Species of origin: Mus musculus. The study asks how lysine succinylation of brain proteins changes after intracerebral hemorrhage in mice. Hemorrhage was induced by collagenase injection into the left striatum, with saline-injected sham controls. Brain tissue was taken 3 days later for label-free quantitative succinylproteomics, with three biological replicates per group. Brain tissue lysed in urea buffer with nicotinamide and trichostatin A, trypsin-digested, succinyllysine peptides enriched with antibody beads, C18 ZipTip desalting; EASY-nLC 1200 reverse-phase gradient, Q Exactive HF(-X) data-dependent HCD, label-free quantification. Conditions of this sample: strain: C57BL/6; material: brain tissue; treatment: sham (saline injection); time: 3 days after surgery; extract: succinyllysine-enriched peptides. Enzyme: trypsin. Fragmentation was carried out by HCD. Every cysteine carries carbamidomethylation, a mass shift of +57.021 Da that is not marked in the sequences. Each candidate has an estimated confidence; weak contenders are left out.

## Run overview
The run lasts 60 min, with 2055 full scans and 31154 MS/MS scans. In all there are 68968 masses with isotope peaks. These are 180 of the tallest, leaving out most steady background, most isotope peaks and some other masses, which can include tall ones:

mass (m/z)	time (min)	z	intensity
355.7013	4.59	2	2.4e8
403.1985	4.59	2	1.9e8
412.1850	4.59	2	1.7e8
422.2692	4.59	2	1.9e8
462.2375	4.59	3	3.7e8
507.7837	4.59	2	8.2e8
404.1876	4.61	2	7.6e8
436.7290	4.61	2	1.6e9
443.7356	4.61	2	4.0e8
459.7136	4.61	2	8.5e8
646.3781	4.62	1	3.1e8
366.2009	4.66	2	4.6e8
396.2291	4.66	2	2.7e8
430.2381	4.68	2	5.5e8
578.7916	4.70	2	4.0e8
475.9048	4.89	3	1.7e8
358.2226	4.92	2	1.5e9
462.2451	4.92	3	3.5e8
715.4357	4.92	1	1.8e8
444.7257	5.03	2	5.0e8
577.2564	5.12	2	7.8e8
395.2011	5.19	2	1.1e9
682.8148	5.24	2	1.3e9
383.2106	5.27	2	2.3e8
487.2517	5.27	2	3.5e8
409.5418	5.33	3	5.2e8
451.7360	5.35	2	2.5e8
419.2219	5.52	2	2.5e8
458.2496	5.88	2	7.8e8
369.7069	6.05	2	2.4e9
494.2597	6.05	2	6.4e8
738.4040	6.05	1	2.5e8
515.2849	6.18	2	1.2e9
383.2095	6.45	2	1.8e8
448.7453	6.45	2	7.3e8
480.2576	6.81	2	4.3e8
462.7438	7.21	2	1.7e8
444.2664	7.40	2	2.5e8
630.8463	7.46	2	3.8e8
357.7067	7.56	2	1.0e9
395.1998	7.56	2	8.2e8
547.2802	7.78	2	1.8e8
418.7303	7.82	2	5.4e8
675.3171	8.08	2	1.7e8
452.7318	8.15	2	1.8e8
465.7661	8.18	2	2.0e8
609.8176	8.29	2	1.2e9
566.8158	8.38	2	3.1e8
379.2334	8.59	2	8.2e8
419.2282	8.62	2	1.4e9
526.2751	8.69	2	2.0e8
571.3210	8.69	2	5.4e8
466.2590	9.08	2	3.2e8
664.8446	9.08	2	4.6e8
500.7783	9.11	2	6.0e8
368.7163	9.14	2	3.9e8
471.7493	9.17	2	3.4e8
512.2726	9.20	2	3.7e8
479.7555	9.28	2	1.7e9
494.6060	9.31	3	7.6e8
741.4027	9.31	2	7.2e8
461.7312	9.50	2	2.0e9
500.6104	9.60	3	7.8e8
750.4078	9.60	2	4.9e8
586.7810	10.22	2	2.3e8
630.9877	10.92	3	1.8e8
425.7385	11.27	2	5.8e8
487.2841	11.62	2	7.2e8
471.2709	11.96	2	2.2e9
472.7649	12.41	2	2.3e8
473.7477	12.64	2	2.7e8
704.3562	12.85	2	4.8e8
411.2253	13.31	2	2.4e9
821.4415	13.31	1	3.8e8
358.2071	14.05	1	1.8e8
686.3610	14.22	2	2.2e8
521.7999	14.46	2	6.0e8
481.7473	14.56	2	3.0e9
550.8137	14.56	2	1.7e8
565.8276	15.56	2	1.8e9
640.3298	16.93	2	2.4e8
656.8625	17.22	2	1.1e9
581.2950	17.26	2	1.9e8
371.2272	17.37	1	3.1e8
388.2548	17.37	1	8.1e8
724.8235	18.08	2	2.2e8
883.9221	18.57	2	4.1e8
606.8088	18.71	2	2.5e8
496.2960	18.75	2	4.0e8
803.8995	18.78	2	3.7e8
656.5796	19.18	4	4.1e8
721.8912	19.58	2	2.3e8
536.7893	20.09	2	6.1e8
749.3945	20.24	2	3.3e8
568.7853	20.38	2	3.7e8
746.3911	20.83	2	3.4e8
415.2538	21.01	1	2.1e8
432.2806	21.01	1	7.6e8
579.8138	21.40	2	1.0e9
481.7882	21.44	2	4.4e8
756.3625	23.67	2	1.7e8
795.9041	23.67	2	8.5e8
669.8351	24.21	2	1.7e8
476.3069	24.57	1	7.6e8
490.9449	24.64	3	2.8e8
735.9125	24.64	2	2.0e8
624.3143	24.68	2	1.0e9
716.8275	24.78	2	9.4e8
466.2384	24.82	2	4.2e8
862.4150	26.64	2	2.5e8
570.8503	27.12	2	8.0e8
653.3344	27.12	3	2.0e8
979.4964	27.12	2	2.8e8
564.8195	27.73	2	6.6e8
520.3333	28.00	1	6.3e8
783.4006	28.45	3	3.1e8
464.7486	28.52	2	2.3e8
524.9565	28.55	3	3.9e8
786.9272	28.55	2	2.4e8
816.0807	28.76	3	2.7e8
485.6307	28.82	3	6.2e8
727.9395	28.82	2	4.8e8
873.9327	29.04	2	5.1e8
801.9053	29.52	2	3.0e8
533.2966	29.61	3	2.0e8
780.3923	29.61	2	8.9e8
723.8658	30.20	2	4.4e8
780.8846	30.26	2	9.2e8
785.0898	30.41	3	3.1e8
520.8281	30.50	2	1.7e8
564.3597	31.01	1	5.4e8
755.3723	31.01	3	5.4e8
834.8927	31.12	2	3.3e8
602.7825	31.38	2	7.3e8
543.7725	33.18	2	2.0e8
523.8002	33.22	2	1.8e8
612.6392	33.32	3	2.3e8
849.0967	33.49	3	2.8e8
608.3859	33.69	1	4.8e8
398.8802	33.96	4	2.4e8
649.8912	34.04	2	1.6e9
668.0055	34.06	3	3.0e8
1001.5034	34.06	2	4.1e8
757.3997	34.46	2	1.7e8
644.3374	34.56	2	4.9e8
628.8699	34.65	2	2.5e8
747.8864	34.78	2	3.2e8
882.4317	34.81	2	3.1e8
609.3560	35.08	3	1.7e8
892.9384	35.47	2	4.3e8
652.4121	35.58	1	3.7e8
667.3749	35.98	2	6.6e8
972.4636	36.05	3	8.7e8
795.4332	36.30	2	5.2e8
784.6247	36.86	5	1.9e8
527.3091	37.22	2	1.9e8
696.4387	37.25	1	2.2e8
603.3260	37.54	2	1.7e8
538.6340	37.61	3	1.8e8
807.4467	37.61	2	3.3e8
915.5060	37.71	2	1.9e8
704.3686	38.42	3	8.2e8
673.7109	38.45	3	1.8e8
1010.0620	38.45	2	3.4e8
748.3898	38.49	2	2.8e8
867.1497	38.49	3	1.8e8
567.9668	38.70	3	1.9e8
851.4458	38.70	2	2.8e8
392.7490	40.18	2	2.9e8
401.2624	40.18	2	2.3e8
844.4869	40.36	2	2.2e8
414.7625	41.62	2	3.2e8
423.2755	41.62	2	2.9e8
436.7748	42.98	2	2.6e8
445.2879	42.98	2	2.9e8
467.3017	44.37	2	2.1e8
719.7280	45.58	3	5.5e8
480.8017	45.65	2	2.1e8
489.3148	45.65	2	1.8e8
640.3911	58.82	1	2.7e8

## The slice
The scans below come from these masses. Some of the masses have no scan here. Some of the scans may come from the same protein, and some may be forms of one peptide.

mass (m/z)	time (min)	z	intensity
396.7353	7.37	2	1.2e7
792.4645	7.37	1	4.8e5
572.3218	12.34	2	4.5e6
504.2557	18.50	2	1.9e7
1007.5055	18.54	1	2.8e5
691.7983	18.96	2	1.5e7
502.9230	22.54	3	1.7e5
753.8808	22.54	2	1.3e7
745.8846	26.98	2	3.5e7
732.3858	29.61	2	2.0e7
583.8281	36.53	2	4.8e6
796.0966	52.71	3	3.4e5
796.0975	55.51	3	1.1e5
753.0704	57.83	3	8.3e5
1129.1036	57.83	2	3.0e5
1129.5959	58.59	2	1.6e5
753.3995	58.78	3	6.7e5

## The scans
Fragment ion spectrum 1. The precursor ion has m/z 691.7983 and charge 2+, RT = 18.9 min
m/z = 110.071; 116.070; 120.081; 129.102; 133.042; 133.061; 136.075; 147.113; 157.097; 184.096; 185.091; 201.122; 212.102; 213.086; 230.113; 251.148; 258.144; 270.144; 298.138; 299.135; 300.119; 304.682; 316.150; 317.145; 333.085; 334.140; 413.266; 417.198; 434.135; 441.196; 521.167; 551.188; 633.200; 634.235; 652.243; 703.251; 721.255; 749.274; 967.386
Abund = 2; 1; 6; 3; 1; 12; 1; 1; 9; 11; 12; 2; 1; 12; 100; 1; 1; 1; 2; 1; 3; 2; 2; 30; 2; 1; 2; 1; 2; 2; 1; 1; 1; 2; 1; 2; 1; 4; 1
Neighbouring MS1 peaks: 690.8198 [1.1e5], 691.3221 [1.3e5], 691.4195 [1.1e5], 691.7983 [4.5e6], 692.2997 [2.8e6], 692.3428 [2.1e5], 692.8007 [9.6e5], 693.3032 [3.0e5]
Sequences that fit:
1) K[+100.0160]STGCDFAVSPN, probability 90%
Protein: Succinyl-CoA:3-ketoacid coenzyme A transferase 1, mitochondrial (Oxct1, Q9D0K2)
Fragment assignments:
- y2, 230.113
- y3, 317.145
- int(SP), 185.091
- y1, 133.061
- y2-17, 213.086
- int(SP-28), 157.097
- immonium F, 120.081
- b6, 749.274
- y3-17, 300.119
- int(TGCD), 434.135
- a1, 201.122
- b2-18, 298.138
- int(GCD), 333.085
- b2, 316.150
- y3-18, 299.135
- b3, 417.198
- b8, 967.386
- int(DFA), 334.140
- immonium C(cam), 133.042
- y2-18, 212.102
- int(AVS), 258.144

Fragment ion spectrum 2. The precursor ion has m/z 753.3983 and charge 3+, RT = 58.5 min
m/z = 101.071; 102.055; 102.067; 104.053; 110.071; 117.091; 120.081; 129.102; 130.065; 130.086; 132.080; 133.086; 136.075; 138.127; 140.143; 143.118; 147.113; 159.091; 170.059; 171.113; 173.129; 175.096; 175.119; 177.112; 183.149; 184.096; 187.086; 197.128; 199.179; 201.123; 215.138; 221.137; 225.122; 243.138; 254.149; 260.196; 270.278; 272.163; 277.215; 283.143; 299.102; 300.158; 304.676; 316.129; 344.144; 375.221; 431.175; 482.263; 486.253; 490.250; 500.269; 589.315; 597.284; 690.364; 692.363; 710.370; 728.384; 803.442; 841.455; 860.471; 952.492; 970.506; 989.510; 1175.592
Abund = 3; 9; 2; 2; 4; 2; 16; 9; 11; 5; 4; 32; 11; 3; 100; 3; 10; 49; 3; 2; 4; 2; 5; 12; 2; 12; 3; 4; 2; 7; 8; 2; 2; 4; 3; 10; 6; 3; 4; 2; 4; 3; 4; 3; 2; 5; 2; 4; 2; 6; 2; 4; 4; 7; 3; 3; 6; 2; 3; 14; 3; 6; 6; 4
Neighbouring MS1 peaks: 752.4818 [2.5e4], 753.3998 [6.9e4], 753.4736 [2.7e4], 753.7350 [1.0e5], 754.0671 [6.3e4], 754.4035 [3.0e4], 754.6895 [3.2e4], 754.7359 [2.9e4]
Sequences that fit:
1) K[+100.0160]N[+0.9840]GLTLIELWEGLTVDDIK, probability 90%
Protein: Succinyl-CoA:3-ketoacid coenzyme A transferase 1, mitochondrial (Oxct1, Q9D0K2)
Fragment assignments:
- immonium W, 159.091
- y8, 860.471
- y1, 147.113
- y2, 260.196
- immonium E, 102.055
- y1-18, 129.102
- y6, 690.364
- a1, 201.123
- y9, 989.510
- b6, 728.384
- y4, 490.250
- b8, 970.506
- y1-17, 130.086
- y3, 375.221
- b5-18, 597.284
- y5, 589.315
- y10, 1175.592
- b6-18, 710.370
- b7, 841.455
- b8-18, 952.492
- y9-18^2+, 486.253
- int(TVDD), 431.175
- b2, 344.144
- y7, 803.442

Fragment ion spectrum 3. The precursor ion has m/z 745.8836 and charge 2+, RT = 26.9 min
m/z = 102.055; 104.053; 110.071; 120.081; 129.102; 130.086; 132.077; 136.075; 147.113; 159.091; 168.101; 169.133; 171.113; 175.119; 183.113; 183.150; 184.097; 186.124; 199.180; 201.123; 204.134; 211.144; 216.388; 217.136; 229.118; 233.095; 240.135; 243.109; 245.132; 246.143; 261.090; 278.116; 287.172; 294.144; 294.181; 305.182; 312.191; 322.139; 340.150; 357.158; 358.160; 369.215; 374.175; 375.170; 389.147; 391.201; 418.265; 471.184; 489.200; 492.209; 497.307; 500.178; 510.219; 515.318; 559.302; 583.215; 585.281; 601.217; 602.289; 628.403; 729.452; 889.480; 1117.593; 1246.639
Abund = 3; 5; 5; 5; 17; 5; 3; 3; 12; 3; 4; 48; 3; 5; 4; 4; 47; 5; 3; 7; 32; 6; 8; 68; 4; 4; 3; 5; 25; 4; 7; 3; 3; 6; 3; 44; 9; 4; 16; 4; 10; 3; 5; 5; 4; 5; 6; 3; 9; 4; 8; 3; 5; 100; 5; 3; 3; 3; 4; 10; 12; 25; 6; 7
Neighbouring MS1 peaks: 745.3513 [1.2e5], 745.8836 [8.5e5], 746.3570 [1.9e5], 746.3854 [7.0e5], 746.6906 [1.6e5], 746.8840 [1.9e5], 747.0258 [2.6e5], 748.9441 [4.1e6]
Sequences that fit:
1) IMEK[+100.0160]CTLPLTGK, probability 99%
Protein: Succinyl-CoA:3-ketoacid coenzyme A transferase 1, mitochondrial (Oxct1, Q9D0K2)
Fragment assignments:
- y5, 515.318
- a2, 217.136
- y3, 305.182
- y2, 204.134
- y8, 889.480
- b2, 245.132
- y1-18, 129.102
- int(EK[+100.0160]-18), 340.150
- y1, 147.113
- y7, 729.452
- y6, 628.403
- int(EK[+100.0160]), 358.160
- int(MEK[+100.0160]), 489.200
- int(TLP), 312.191
- y5-18, 497.307
- int(ME), 261.090
- y10, 1246.639
- int(LP), 211.144
- y9, 1117.593
- y4, 418.265
- y2-18, 186.124
- y1-17, 130.086
- immonium M, 104.053
- b3, 374.175
- y9^2+, 559.302
- int(CTL), 375.170
- b4, 602.289
- int(ME-28), 233.095
- int(K[+100.0160]C), 389.147
- int(CTL-18), 357.158
- int(LP-28), 183.150
- int(PLTG), 369.215
- y3-18, 287.172
- b9-17^2+, 585.281
- immonium E, 102.055
- int(TLP-18), 294.181

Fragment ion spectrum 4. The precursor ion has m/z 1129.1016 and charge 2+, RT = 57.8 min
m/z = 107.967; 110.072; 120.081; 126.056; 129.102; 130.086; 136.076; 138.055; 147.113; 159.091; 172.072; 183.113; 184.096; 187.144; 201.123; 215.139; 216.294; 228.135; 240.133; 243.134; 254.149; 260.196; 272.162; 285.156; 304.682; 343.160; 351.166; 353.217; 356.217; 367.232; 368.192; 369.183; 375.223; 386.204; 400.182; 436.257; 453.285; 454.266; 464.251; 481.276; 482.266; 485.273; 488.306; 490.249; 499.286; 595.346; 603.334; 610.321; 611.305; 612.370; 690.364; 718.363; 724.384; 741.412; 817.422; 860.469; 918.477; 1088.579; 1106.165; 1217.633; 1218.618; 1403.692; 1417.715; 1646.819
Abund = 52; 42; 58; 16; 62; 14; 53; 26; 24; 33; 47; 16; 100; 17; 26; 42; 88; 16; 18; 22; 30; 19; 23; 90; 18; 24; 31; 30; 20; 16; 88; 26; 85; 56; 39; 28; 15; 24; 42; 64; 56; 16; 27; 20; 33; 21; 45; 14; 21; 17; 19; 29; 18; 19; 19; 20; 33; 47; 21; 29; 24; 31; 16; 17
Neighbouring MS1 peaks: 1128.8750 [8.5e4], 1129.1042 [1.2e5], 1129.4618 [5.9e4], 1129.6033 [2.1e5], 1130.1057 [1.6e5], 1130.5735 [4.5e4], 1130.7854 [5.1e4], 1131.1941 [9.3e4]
Sequences that fit:
1) NGLTLIELWEGLTVDDIK[+100.0160]K, probability 98%
Protein: Succinyl-CoA:3-ketoacid coenzyme A transferase 1, mitochondrial (Oxct1, Q9D0K2)
Fragment assignments:
- b3, 285.156
- b4-18, 368.192
- y2, 375.223
- b5-18, 481.276
- y1-18, 129.102
- b5-17, 482.266
- b4, 386.204
- b2, 172.072
- y9, 1088.579
- y4, 603.334
- int(LT), 215.139
- immonium W, 159.091
- y7, 918.477
- b5, 499.286
- y11, 1403.692
- int(GLT-18), 254.149
- y5, 718.363
- y10, 1217.633
- y3, 488.306
- int(TV), 201.123
- y1, 147.113
- int(GLT), 272.162
- int(IE), 243.134
- b6-17, 595.346
- int(LIE), 356.217
- b7, 741.412
- y6, 817.422
- b7-17, 724.384
- b6, 612.370
- int(LT-28), 187.144
- int(TV-18), 183.113
- y1-17, 130.086

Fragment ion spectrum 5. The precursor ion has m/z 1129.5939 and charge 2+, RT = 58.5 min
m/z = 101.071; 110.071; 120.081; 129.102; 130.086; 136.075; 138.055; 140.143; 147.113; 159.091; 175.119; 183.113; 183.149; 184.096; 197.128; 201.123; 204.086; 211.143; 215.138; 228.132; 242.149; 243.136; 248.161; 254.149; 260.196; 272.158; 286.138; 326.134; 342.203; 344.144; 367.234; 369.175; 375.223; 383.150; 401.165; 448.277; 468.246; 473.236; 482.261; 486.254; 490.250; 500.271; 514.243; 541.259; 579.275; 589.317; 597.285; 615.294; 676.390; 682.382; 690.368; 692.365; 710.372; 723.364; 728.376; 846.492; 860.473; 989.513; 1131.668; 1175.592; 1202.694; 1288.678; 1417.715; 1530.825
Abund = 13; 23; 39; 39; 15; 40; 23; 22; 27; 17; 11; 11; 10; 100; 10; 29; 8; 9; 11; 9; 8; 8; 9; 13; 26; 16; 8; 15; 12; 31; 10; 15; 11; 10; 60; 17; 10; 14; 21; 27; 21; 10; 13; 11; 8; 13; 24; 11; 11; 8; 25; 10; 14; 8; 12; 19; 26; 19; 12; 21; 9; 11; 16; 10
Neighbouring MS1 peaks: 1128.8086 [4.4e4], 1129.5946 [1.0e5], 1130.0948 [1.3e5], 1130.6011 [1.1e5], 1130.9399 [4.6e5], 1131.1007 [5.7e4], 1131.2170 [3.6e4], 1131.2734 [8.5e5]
The same neutral mass as scan 2, at another charge and at about the same time. Shared peaks include that scan's y2, y3, y4, y5, y6, y8, y9 and y10.
Sequences that fit:
1) K[+100.0160]N[+0.9840]GLTLIELWEGLTVDDIK, probability 90%
Protein: Succinyl-CoA:3-ketoacid coenzyme A transferase 1, mitochondrial (Oxct1, Q9D0K2)
Fragment assignments:
- b3, 401.165
- y1-18, 129.102
- b2, 344.144
- a1, 201.123
- y1, 147.113
- y9-18^2+, 486.254
- y8, 860.473
- y2, 260.196
- y6, 690.368
- b5-18, 597.285
- y10, 1175.592
- y4, 490.250
- y9, 989.513
- immonium W, 159.091
- int(GLT), 272.158
- y12, 1417.715
- y1-17, 130.086
- b2-18, 326.134
- b6-18, 710.372
- int(GLT-18), 254.149
- y5, 589.317
- b4, 514.243
- b6, 728.376
- y3, 375.223
- int(LT), 215.138
- b5, 615.294
- y11, 1288.678
- b3-18, 383.150
- int(LT-18), 197.128
- int(N[+0.9840]GL), 286.138

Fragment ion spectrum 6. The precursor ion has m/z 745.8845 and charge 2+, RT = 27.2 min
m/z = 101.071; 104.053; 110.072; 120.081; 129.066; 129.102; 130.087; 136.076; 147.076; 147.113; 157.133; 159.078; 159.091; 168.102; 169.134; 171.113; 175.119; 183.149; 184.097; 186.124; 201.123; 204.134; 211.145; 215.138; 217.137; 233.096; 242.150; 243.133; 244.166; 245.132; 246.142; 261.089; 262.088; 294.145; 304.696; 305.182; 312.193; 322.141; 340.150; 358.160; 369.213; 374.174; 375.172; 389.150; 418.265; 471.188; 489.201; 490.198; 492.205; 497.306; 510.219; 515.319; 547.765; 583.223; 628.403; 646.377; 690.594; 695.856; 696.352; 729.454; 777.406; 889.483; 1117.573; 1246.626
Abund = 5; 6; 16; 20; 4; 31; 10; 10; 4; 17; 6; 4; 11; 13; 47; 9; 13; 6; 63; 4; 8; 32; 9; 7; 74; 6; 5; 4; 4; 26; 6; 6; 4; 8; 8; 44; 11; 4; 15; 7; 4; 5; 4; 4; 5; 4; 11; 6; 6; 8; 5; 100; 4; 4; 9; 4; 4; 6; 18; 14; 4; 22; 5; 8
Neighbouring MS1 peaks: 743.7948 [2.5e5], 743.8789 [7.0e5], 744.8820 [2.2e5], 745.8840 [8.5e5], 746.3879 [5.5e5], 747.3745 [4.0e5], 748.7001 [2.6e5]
Same precursor as scan 3 and at about the same time. Recurring here: scan 3's y2, y3, y4, y5, y6, y7, y8 and y10.
Sequences that fit:
1) IMEK[+100.0160]CTLPLTGK, probability 99%
Protein: Succinyl-CoA:3-ketoacid coenzyme A transferase 1, mitochondrial (Oxct1, Q9D0K2)
Fragment assignments:
- y5, 515.319
- a2, 217.137
- y3, 305.182
- y2, 204.134
- y1-18, 129.102
- b2, 245.132
- y8, 889.483
- y1, 147.113
- int(EK[+100.0160]-18), 340.150
- y7, 729.454
- int(MEK[+100.0160]), 489.201
- int(TLP), 312.193
- y1-17, 130.087
- y6, 628.403
- int(LP), 211.145
- y5-18, 497.306
- y10, 1246.626
- int(EK[+100.0160]), 358.160
- int(TL), 215.138
- immonium M, 104.053
- int(ME), 261.089
- int(LP-28), 183.149
- int(K[+100.0160]CT), 490.198
- int(ME-28), 233.096
- y4, 418.265
- b3, 374.174
- int(CT), 262.088
- y2-18, 186.124
- int(CTL), 375.172
- int(K[+100.0160]C), 389.150
- int(PLTG), 369.213
- int(MEK[+100.0160]-18), 471.188
- int(TG), 159.078

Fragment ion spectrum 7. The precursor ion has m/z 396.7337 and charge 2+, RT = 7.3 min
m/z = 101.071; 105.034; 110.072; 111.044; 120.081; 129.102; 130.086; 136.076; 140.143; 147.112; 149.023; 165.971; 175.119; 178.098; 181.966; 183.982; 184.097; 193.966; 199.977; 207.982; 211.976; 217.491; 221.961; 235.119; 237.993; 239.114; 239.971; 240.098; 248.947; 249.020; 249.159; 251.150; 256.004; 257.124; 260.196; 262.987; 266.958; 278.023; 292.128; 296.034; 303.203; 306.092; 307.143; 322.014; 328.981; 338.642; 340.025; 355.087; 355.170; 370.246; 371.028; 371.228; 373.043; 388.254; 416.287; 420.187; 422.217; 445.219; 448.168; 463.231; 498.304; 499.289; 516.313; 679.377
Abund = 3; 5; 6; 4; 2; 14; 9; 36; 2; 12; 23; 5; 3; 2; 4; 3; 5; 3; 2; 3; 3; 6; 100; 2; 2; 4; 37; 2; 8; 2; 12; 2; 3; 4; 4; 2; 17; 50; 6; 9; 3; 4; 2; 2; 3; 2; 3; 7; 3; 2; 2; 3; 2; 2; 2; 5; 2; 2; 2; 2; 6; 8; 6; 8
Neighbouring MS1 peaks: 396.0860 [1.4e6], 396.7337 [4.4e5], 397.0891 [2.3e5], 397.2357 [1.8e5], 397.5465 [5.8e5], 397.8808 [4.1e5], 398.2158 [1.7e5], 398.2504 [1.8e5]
Sequences that fit:
1) LYGAQIK, probability 90%
Protein: CBY1-interacting BAR domain-containing protein 2 (Cibar2, Q3V2J0)
Fragment assignments:
- immonium Y, 136.076
- y1-18, 129.102
- a2, 249.159
- y1, 147.112
- y1-17, 130.086
- y5-17, 499.289
- y6, 679.377
- y5, 516.313
- y2, 260.196
- immonium Q, 101.071
- y3-17, 371.228
- y3, 388.254
- y3-18, 370.246

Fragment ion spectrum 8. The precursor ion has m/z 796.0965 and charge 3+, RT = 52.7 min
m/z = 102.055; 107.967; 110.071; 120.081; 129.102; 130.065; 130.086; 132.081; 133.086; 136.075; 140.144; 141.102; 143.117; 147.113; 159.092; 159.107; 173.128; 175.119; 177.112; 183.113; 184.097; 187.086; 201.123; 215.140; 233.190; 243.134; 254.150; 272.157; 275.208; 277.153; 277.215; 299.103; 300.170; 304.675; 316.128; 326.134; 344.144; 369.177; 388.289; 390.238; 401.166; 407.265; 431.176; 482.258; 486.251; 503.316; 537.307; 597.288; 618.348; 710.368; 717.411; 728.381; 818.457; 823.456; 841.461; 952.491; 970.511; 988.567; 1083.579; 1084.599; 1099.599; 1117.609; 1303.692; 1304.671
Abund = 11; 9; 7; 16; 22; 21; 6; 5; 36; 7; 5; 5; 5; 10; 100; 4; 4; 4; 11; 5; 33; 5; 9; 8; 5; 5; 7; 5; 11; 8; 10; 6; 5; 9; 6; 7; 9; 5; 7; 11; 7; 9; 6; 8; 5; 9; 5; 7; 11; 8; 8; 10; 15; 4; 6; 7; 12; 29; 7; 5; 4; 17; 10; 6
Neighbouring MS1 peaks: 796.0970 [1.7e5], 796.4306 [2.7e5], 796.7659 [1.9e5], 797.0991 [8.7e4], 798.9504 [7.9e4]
Against scan 5, the neutral mass is about 128.09 Da heavier. Shared peaks include that scan's b2, b3, b6 and y1. Moved by the same mass: that scan's y2 to 388.289 (y3 here), y3 to 503.316 (y4 here), y4 to 618.348 (y5 here), y5 to 717.411 (y6 here), y6 to 818.457 (y7 here).
Sequences that fit:
1) K[+100.0160]N[+0.9840]GLTLIELWEGLTVDDIKK, probability 90%
Protein: Succinyl-CoA:3-ketoacid coenzyme A transferase 1, mitochondrial (Oxct1, Q9D0K2)
Fragment assignments:
- immonium W, 159.092
- y9, 988.567
- y1-18, 129.102
- y10, 1117.609
- y7, 818.457
- b8, 970.511
- y2, 275.208
- immonium E, 102.055
- y5, 618.348
- b6, 728.381
- y11, 1303.692
- y1, 147.113
- y4, 503.316
- a1, 201.123
- b2, 344.144
- int(LT), 215.140
- y6, 717.411
- b6-18, 710.368
- b8-18, 952.491
- b3, 401.166
- y3, 388.289
- b5-18, 597.288
- b2-18, 326.134
- b9, 1083.579
- int(WE), 316.128
- int(TVDD), 431.176
- b7, 841.461
- y1-17, 130.086
- int(IE), 243.134
- int(LW), 300.170
- y10-18, 1099.599
- b7-18, 823.456

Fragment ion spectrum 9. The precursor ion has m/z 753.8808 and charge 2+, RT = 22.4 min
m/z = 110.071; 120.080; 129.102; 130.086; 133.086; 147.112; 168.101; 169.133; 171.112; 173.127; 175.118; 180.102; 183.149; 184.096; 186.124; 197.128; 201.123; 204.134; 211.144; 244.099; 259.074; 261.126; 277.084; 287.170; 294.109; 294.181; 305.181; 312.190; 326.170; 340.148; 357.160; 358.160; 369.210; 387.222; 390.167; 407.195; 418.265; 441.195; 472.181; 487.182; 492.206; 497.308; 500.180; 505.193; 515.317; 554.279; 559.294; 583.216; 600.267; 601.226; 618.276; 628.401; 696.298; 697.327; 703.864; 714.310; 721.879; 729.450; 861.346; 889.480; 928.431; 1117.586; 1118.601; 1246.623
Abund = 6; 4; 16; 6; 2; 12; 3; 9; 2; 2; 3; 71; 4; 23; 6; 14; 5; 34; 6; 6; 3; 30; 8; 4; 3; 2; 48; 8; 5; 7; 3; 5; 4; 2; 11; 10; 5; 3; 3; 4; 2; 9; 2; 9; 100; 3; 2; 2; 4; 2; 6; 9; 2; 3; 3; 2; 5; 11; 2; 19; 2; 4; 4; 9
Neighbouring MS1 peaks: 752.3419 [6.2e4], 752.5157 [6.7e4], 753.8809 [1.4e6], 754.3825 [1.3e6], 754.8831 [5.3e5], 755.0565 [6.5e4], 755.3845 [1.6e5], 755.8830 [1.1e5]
Compared with scan 6, the neutral mass is about 15.99 Da heavier. Recurring here: that scan's y2, y3, y4, y5, y6, y7, y8 and y10. Shifted by that mass: scan 6's b2 to 261.126, b3 to 390.167.
Sequences that fit:
1) IM[+15.9949]EK[+100.0160]CTLPLTGK, probability 99%
Protein: Succinyl-CoA:3-ketoacid coenzyme A transferase 1, mitochondrial (Oxct1, Q9D0K2)
Fragment assignments:
- y5, 515.317
- y3, 305.181
- y2, 204.134
- b2, 261.126
- y8, 889.480
- y1-18, 129.102
- b2-64, 197.128
- y1, 147.112
- b3, 390.167
- y7, 729.450
- y10, 1246.623
- y6, 628.401
- int(M[+15.9949]EK[+100.0160]), 505.193
- y5-18, 497.308
- int(TLP), 312.190
- int(M[+15.9949]E), 277.084
- int(EK[+100.0160]-18), 340.148
- y1-17, 130.086
- b4, 618.276
- y2-18, 186.124
- int(LP), 211.144
- y4, 418.265
- precursor-64^2+, 721.879
- b3-64, 326.170
- int(EK[+100.0160]), 358.160
- int(M[+15.9949]EK[+100.0160]-18), 487.182
- int(LP-28), 183.149
- int(PLTG), 369.210
- b4-18, 600.267
- y9, 1117.586
- y3-18, 287.170
- b4-64, 554.279
- int(M[+15.9949]E-18), 259.074
- y9^2+, 559.294
- b5-64, 714.310
- b6-18, 861.346
- int(TLP-18), 294.181

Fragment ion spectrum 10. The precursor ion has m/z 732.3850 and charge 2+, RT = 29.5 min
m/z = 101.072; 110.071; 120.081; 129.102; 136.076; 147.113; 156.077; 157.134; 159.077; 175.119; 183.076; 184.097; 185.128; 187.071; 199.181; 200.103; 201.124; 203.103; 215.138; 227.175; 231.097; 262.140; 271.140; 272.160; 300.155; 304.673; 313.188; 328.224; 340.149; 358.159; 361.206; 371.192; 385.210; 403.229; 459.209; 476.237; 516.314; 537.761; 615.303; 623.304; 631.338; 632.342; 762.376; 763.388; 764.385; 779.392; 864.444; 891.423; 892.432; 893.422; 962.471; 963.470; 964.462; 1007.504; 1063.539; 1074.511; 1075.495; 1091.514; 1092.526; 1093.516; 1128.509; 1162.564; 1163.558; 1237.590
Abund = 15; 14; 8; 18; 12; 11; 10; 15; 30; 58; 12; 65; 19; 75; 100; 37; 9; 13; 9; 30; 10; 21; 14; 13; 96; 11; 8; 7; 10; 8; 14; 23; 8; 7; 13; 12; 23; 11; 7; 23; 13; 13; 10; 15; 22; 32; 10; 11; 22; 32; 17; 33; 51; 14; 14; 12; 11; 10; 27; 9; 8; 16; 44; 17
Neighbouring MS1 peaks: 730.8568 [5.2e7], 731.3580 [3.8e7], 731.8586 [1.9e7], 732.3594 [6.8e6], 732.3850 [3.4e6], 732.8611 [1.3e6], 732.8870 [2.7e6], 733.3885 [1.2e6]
Sequences that fit:
1) IITEK[+100.0160]GVFDVDK, probability 99%
Protein: Succinyl-CoA:3-ketoacid coenzyme A transferase 1, mitochondrial (Oxct1, Q9D0K2)
Fragment assignments:
- a2, 199.181
- y7, 779.392
- b2, 227.175
- y5, 623.304
- y2, 262.140
- y1-18, 129.102
- y10, 1237.590
- y8, 1007.504
- y3, 361.206
- y4-17, 459.209
- y4, 476.237
- y1, 147.113
- y7-17, 762.376
- int(K[+100.0160]GV), 385.210
- immonium F, 120.081
- b3, 328.224

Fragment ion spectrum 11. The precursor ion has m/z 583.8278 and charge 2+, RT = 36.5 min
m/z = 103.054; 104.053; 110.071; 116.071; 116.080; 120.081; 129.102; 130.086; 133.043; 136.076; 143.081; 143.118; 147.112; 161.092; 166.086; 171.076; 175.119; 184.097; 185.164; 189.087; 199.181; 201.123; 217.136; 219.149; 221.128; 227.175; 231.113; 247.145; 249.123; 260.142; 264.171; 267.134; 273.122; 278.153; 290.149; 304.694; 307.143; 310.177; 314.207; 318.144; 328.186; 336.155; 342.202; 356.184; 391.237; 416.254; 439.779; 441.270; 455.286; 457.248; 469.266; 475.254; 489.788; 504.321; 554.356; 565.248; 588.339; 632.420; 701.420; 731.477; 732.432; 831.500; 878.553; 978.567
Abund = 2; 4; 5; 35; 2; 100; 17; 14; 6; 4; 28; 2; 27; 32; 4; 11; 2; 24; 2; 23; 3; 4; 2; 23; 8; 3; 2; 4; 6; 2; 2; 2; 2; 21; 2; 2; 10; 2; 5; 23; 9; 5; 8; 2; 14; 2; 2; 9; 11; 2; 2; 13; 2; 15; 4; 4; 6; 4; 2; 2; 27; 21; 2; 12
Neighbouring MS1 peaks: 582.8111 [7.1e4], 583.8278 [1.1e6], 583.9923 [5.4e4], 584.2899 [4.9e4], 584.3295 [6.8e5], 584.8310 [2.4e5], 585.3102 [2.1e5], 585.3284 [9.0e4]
Sequences that fit:
1) STFVK[+100.0160]LLMK, probability 99%
Protein: Deoxyguanosine kinase, mitochondrial (Dguok, Q9QX60)
Fragment assignments:
- immonium F, 120.081
- a2, 161.092
- y5, 732.432
- y1, 147.112
- b2, 189.087
- b3-18, 318.144
- int(FV-28), 219.149
- y2, 278.153
- y6, 831.500
- y1-18, 129.102
- y4, 504.321
- y1-17, 130.086
- y3, 391.237
- int(FVK[+100.0160]), 475.254
- y7, 978.567
- int(K[+100.0160]LL), 455.286
- b2-18, 171.076
- int(VK[+100.0160]L), 441.270
- int(VK[+100.0160]), 328.186
- int(K[+100.0160]L), 342.202
- int(TF-28), 221.128
- int(FVK[+100.0160]L), 588.339
- int(TF), 249.123
- int(K[+100.0160]L-28), 314.207
- b3, 336.155
- int(FV), 247.145
- immonium M, 104.053
- int(VK[+100.0160]LL), 554.356
- int(LL), 227.175
- int(LL-28), 199.181
- y2-18, 260.142
- y7^2+, 489.788
- y6^2+, 416.254
- int(TF-18), 231.113

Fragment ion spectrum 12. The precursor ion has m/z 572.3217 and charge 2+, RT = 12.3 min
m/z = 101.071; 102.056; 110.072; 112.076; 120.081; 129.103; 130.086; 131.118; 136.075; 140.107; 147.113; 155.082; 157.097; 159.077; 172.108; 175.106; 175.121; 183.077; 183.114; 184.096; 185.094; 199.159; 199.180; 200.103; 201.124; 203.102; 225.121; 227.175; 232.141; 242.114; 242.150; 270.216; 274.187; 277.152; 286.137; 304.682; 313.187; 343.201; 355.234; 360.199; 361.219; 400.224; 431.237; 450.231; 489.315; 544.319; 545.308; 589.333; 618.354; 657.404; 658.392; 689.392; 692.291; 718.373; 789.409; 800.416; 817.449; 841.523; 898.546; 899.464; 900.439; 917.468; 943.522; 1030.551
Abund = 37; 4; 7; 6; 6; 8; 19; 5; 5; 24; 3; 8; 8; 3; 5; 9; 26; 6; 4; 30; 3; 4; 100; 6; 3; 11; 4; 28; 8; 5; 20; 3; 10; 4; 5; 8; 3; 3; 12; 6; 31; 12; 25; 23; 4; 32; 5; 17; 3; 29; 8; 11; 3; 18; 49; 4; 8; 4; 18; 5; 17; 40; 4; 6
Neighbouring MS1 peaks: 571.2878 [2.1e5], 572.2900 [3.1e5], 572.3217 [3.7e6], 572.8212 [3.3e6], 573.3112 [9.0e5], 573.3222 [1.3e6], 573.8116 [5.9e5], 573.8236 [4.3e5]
Sequences that fit:
1) LLQAEK[+100.0160]SVR, probability 99%
Protein: Deoxyguanosine kinase, mitochondrial (Dguok, Q9QX60)
Fragment assignments:
- a2, 199.180
- y6, 789.409
- y7, 917.468
- immonium Q, 101.071
- y3, 361.219
- b2, 227.175
- y1, 175.121
- y7-18^2+, 450.231
- int(LQ), 242.150
- y5, 718.373
- y7-17, 900.439
- y4, 589.333
- b3, 355.234
- y2, 274.187
- y8, 1030.551
- int(QA), 200.103
- y7-18, 899.464
- int(QA-28), 172.108
- immonium E, 102.056
- int(LQA), 313.187

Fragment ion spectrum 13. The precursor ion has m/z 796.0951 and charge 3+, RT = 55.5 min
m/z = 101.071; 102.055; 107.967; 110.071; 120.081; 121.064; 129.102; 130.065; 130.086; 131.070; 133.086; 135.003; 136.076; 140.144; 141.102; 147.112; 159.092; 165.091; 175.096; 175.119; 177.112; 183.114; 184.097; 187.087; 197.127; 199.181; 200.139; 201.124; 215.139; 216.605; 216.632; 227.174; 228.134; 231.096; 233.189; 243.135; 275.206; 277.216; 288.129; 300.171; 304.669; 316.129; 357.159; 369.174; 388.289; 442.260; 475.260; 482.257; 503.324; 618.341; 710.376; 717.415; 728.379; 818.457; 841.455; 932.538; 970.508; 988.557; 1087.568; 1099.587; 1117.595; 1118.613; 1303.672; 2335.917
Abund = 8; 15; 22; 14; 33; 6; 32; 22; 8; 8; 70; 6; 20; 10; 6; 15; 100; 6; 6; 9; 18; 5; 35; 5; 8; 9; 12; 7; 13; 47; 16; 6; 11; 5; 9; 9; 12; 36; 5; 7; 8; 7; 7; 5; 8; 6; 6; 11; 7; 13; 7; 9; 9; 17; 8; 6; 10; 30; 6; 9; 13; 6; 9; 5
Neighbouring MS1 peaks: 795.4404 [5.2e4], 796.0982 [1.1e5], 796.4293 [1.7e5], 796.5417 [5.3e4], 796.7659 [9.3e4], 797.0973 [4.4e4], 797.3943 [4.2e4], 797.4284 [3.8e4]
The same precursor as scan 8, but 3 min later. Recurring here: scan 8's y3, y4, y5, y6, y7, y9, y10 and y11.
Sequences that fit:
1) K[+100.0160]N[+0.9840]GLTLIELWEGLTVDDIKK, probability 90%
Protein: Succinyl-CoA:3-ketoacid coenzyme A transferase 1, mitochondrial (Oxct1, Q9D0K2)
Fragment assignments:
- immonium W, 159.092
- y1-18, 129.102
- y9, 988.557
- y7, 818.457
- y1, 147.112
- immonium E, 102.055
- y5, 618.341
- y10, 1117.595
- y2, 275.206
- b8, 970.508
- y6, 717.415
- b6, 728.379
- y10-18, 1099.587
- y11, 1303.672
- y1-17, 130.086
- b7, 841.455
- y3, 388.289
- y4, 503.324
- a1, 201.124
- b6-18, 710.376

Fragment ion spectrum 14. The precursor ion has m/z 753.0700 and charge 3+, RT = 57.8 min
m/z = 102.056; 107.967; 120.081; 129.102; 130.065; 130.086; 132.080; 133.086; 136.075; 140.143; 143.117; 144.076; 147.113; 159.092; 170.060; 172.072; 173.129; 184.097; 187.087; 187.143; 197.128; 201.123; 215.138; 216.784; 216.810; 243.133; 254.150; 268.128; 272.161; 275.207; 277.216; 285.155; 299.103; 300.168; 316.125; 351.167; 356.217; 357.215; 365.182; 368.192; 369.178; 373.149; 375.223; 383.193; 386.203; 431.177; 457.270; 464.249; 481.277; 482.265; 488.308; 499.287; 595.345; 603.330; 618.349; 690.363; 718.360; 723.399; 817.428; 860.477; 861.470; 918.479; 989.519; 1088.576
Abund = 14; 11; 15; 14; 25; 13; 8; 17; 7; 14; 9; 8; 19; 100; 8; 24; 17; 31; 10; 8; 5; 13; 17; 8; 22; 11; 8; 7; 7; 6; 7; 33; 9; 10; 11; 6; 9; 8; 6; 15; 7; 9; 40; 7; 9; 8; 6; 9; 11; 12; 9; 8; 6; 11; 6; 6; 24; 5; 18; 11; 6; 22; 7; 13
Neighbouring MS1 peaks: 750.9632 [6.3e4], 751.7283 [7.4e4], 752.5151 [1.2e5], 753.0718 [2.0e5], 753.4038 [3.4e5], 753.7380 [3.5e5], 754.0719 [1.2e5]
The same neutral mass as scan 4, in a different charge state and at about the same time. Shared peaks include that scan's y1, y2, y3, y4, y5, y6, y7 and y9.
Sequences that fit:
1) NGLTLIELWEGLTVDDIK[+100.0160]K, probability 99%
Protein: Succinyl-CoA:3-ketoacid coenzyme A transferase 1, mitochondrial (Oxct1, Q9D0K2)
Fragment assignments:
- immonium W, 159.092
- y2, 375.223
- b3, 285.155
- y5, 718.360
- b2, 172.072
- y7, 918.479
- y1, 147.113
- y6, 817.428
- int(LT), 215.138
- int(TV-28), 173.129
- b4-18, 368.192
- immonium E, 102.056
- y1-18, 129.102
- int(TV), 201.123
- y1-17, 130.086
- y9, 1088.576
- b5-17, 482.265
- b5-18, 481.277
- y4, 603.330
- int(IE), 243.133
- int(LW), 300.168
- int(WEG), 373.149
- b4, 386.203
- y3, 488.308
- int(LIE), 356.217
- int(TVDD), 431.177
- y2-18, 357.215
- int(GLT-18), 254.150
- a2, 144.076
- int(LT-28), 187.143
- b5, 499.287
- b3-17, 268.128
- b4-17, 369.178
- int(GLT), 272.161
- b6-17, 595.345
- y5-17^2+, 351.167
- b7-18, 723.399
- int(LT-18), 197.128

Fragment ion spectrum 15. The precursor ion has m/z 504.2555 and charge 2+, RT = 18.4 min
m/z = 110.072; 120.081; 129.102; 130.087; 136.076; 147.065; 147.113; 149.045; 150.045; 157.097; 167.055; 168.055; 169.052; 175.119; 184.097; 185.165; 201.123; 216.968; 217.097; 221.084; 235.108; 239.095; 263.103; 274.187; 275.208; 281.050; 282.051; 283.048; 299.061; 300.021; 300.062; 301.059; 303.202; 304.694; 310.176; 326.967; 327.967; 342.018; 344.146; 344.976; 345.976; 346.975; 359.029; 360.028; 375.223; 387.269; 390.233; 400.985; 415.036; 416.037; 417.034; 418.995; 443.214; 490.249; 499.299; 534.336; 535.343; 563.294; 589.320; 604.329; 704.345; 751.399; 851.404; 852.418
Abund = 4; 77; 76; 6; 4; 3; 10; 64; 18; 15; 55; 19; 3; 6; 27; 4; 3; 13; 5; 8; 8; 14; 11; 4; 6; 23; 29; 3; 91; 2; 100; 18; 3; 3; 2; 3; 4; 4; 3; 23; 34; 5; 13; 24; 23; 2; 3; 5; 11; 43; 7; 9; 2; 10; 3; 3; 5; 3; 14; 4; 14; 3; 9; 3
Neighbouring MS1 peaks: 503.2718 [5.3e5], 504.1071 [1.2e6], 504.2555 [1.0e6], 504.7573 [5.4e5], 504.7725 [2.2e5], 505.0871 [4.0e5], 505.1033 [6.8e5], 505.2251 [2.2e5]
Sequences that fit:
1) GVFDVDK[+100.0160]K, probability 99%
Protein: Succinyl-CoA:3-ketoacid coenzyme A transferase 1, mitochondrial (Oxct1, Q9D0K2)
Fragment assignments:
- immonium F, 120.081
- a2, 129.102
- y2, 375.223
- b2, 157.097
- y4, 589.320
- y5, 704.345
- y1, 147.113
- y3, 490.249
- y1-17, 130.087
- int(VDK[+100.0160]), 443.214

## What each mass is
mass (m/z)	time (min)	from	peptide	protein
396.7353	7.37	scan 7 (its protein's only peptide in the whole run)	LYGAQIK	Cibar2 (rests on one peptide)
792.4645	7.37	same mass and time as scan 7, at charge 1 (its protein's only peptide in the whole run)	LYGAQIK	Cibar2 (rests on one peptide)
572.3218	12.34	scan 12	LLQAEK[+100.0160]SVR	Dguok
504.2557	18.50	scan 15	GVFDVDK[+100.0160]K	Oxct1
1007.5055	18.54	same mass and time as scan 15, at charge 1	GVFDVDK[+100.0160]K	Oxct1
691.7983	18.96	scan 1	K[+100.0160]STGCDFAVSPN	Oxct1
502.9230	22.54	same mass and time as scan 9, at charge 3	IM[+15.9949]EK[+100.0160]CTLPLTGK	Oxct1
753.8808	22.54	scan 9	IM[+15.9949]EK[+100.0160]CTLPLTGK	Oxct1
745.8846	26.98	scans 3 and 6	IMEK[+100.0160]CTLPLTGK	Oxct1
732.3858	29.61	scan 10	IITEK[+100.0160]GVFDVDK	Oxct1
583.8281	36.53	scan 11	STFVK[+100.0160]LLMK	Dguok
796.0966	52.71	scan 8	K[+100.0160]N[+0.9840]GLTLIELWEGLTVDDIKK	Oxct1
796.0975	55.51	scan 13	K[+100.0160]N[+0.9840]GLTLIELWEGLTVDDIKK	Oxct1
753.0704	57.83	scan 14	NGLTLIELWEGLTVDDIK[+100.0160]K	Oxct1
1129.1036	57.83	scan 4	NGLTLIELWEGLTVDDIK[+100.0160]K	Oxct1
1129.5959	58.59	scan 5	K[+100.0160]N[+0.9840]GLTLIELWEGLTVDDIK	Oxct1
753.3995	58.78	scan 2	K[+100.0160]N[+0.9840]GLTLIELWEGLTVDDIK	Oxct1

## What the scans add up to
- Scans 1, 2, 3, 4, 5, 6, 8, 9, 10, 13, 14 and 15: 7 peptides of Succinyl-CoA:3-ketoacid coenzyme A transferase 1, mitochondrial (Oxct1, Q9D0K2). These scans cover residues 452-463 and 469-511 of its 520 residues.
- Scans 11 and 12: 2 peptides of Deoxyguanosine kinase, mitochondrial (Dguok, Q9QX60). These scans cover residues 52-60 and 130-138 of its 277 residues.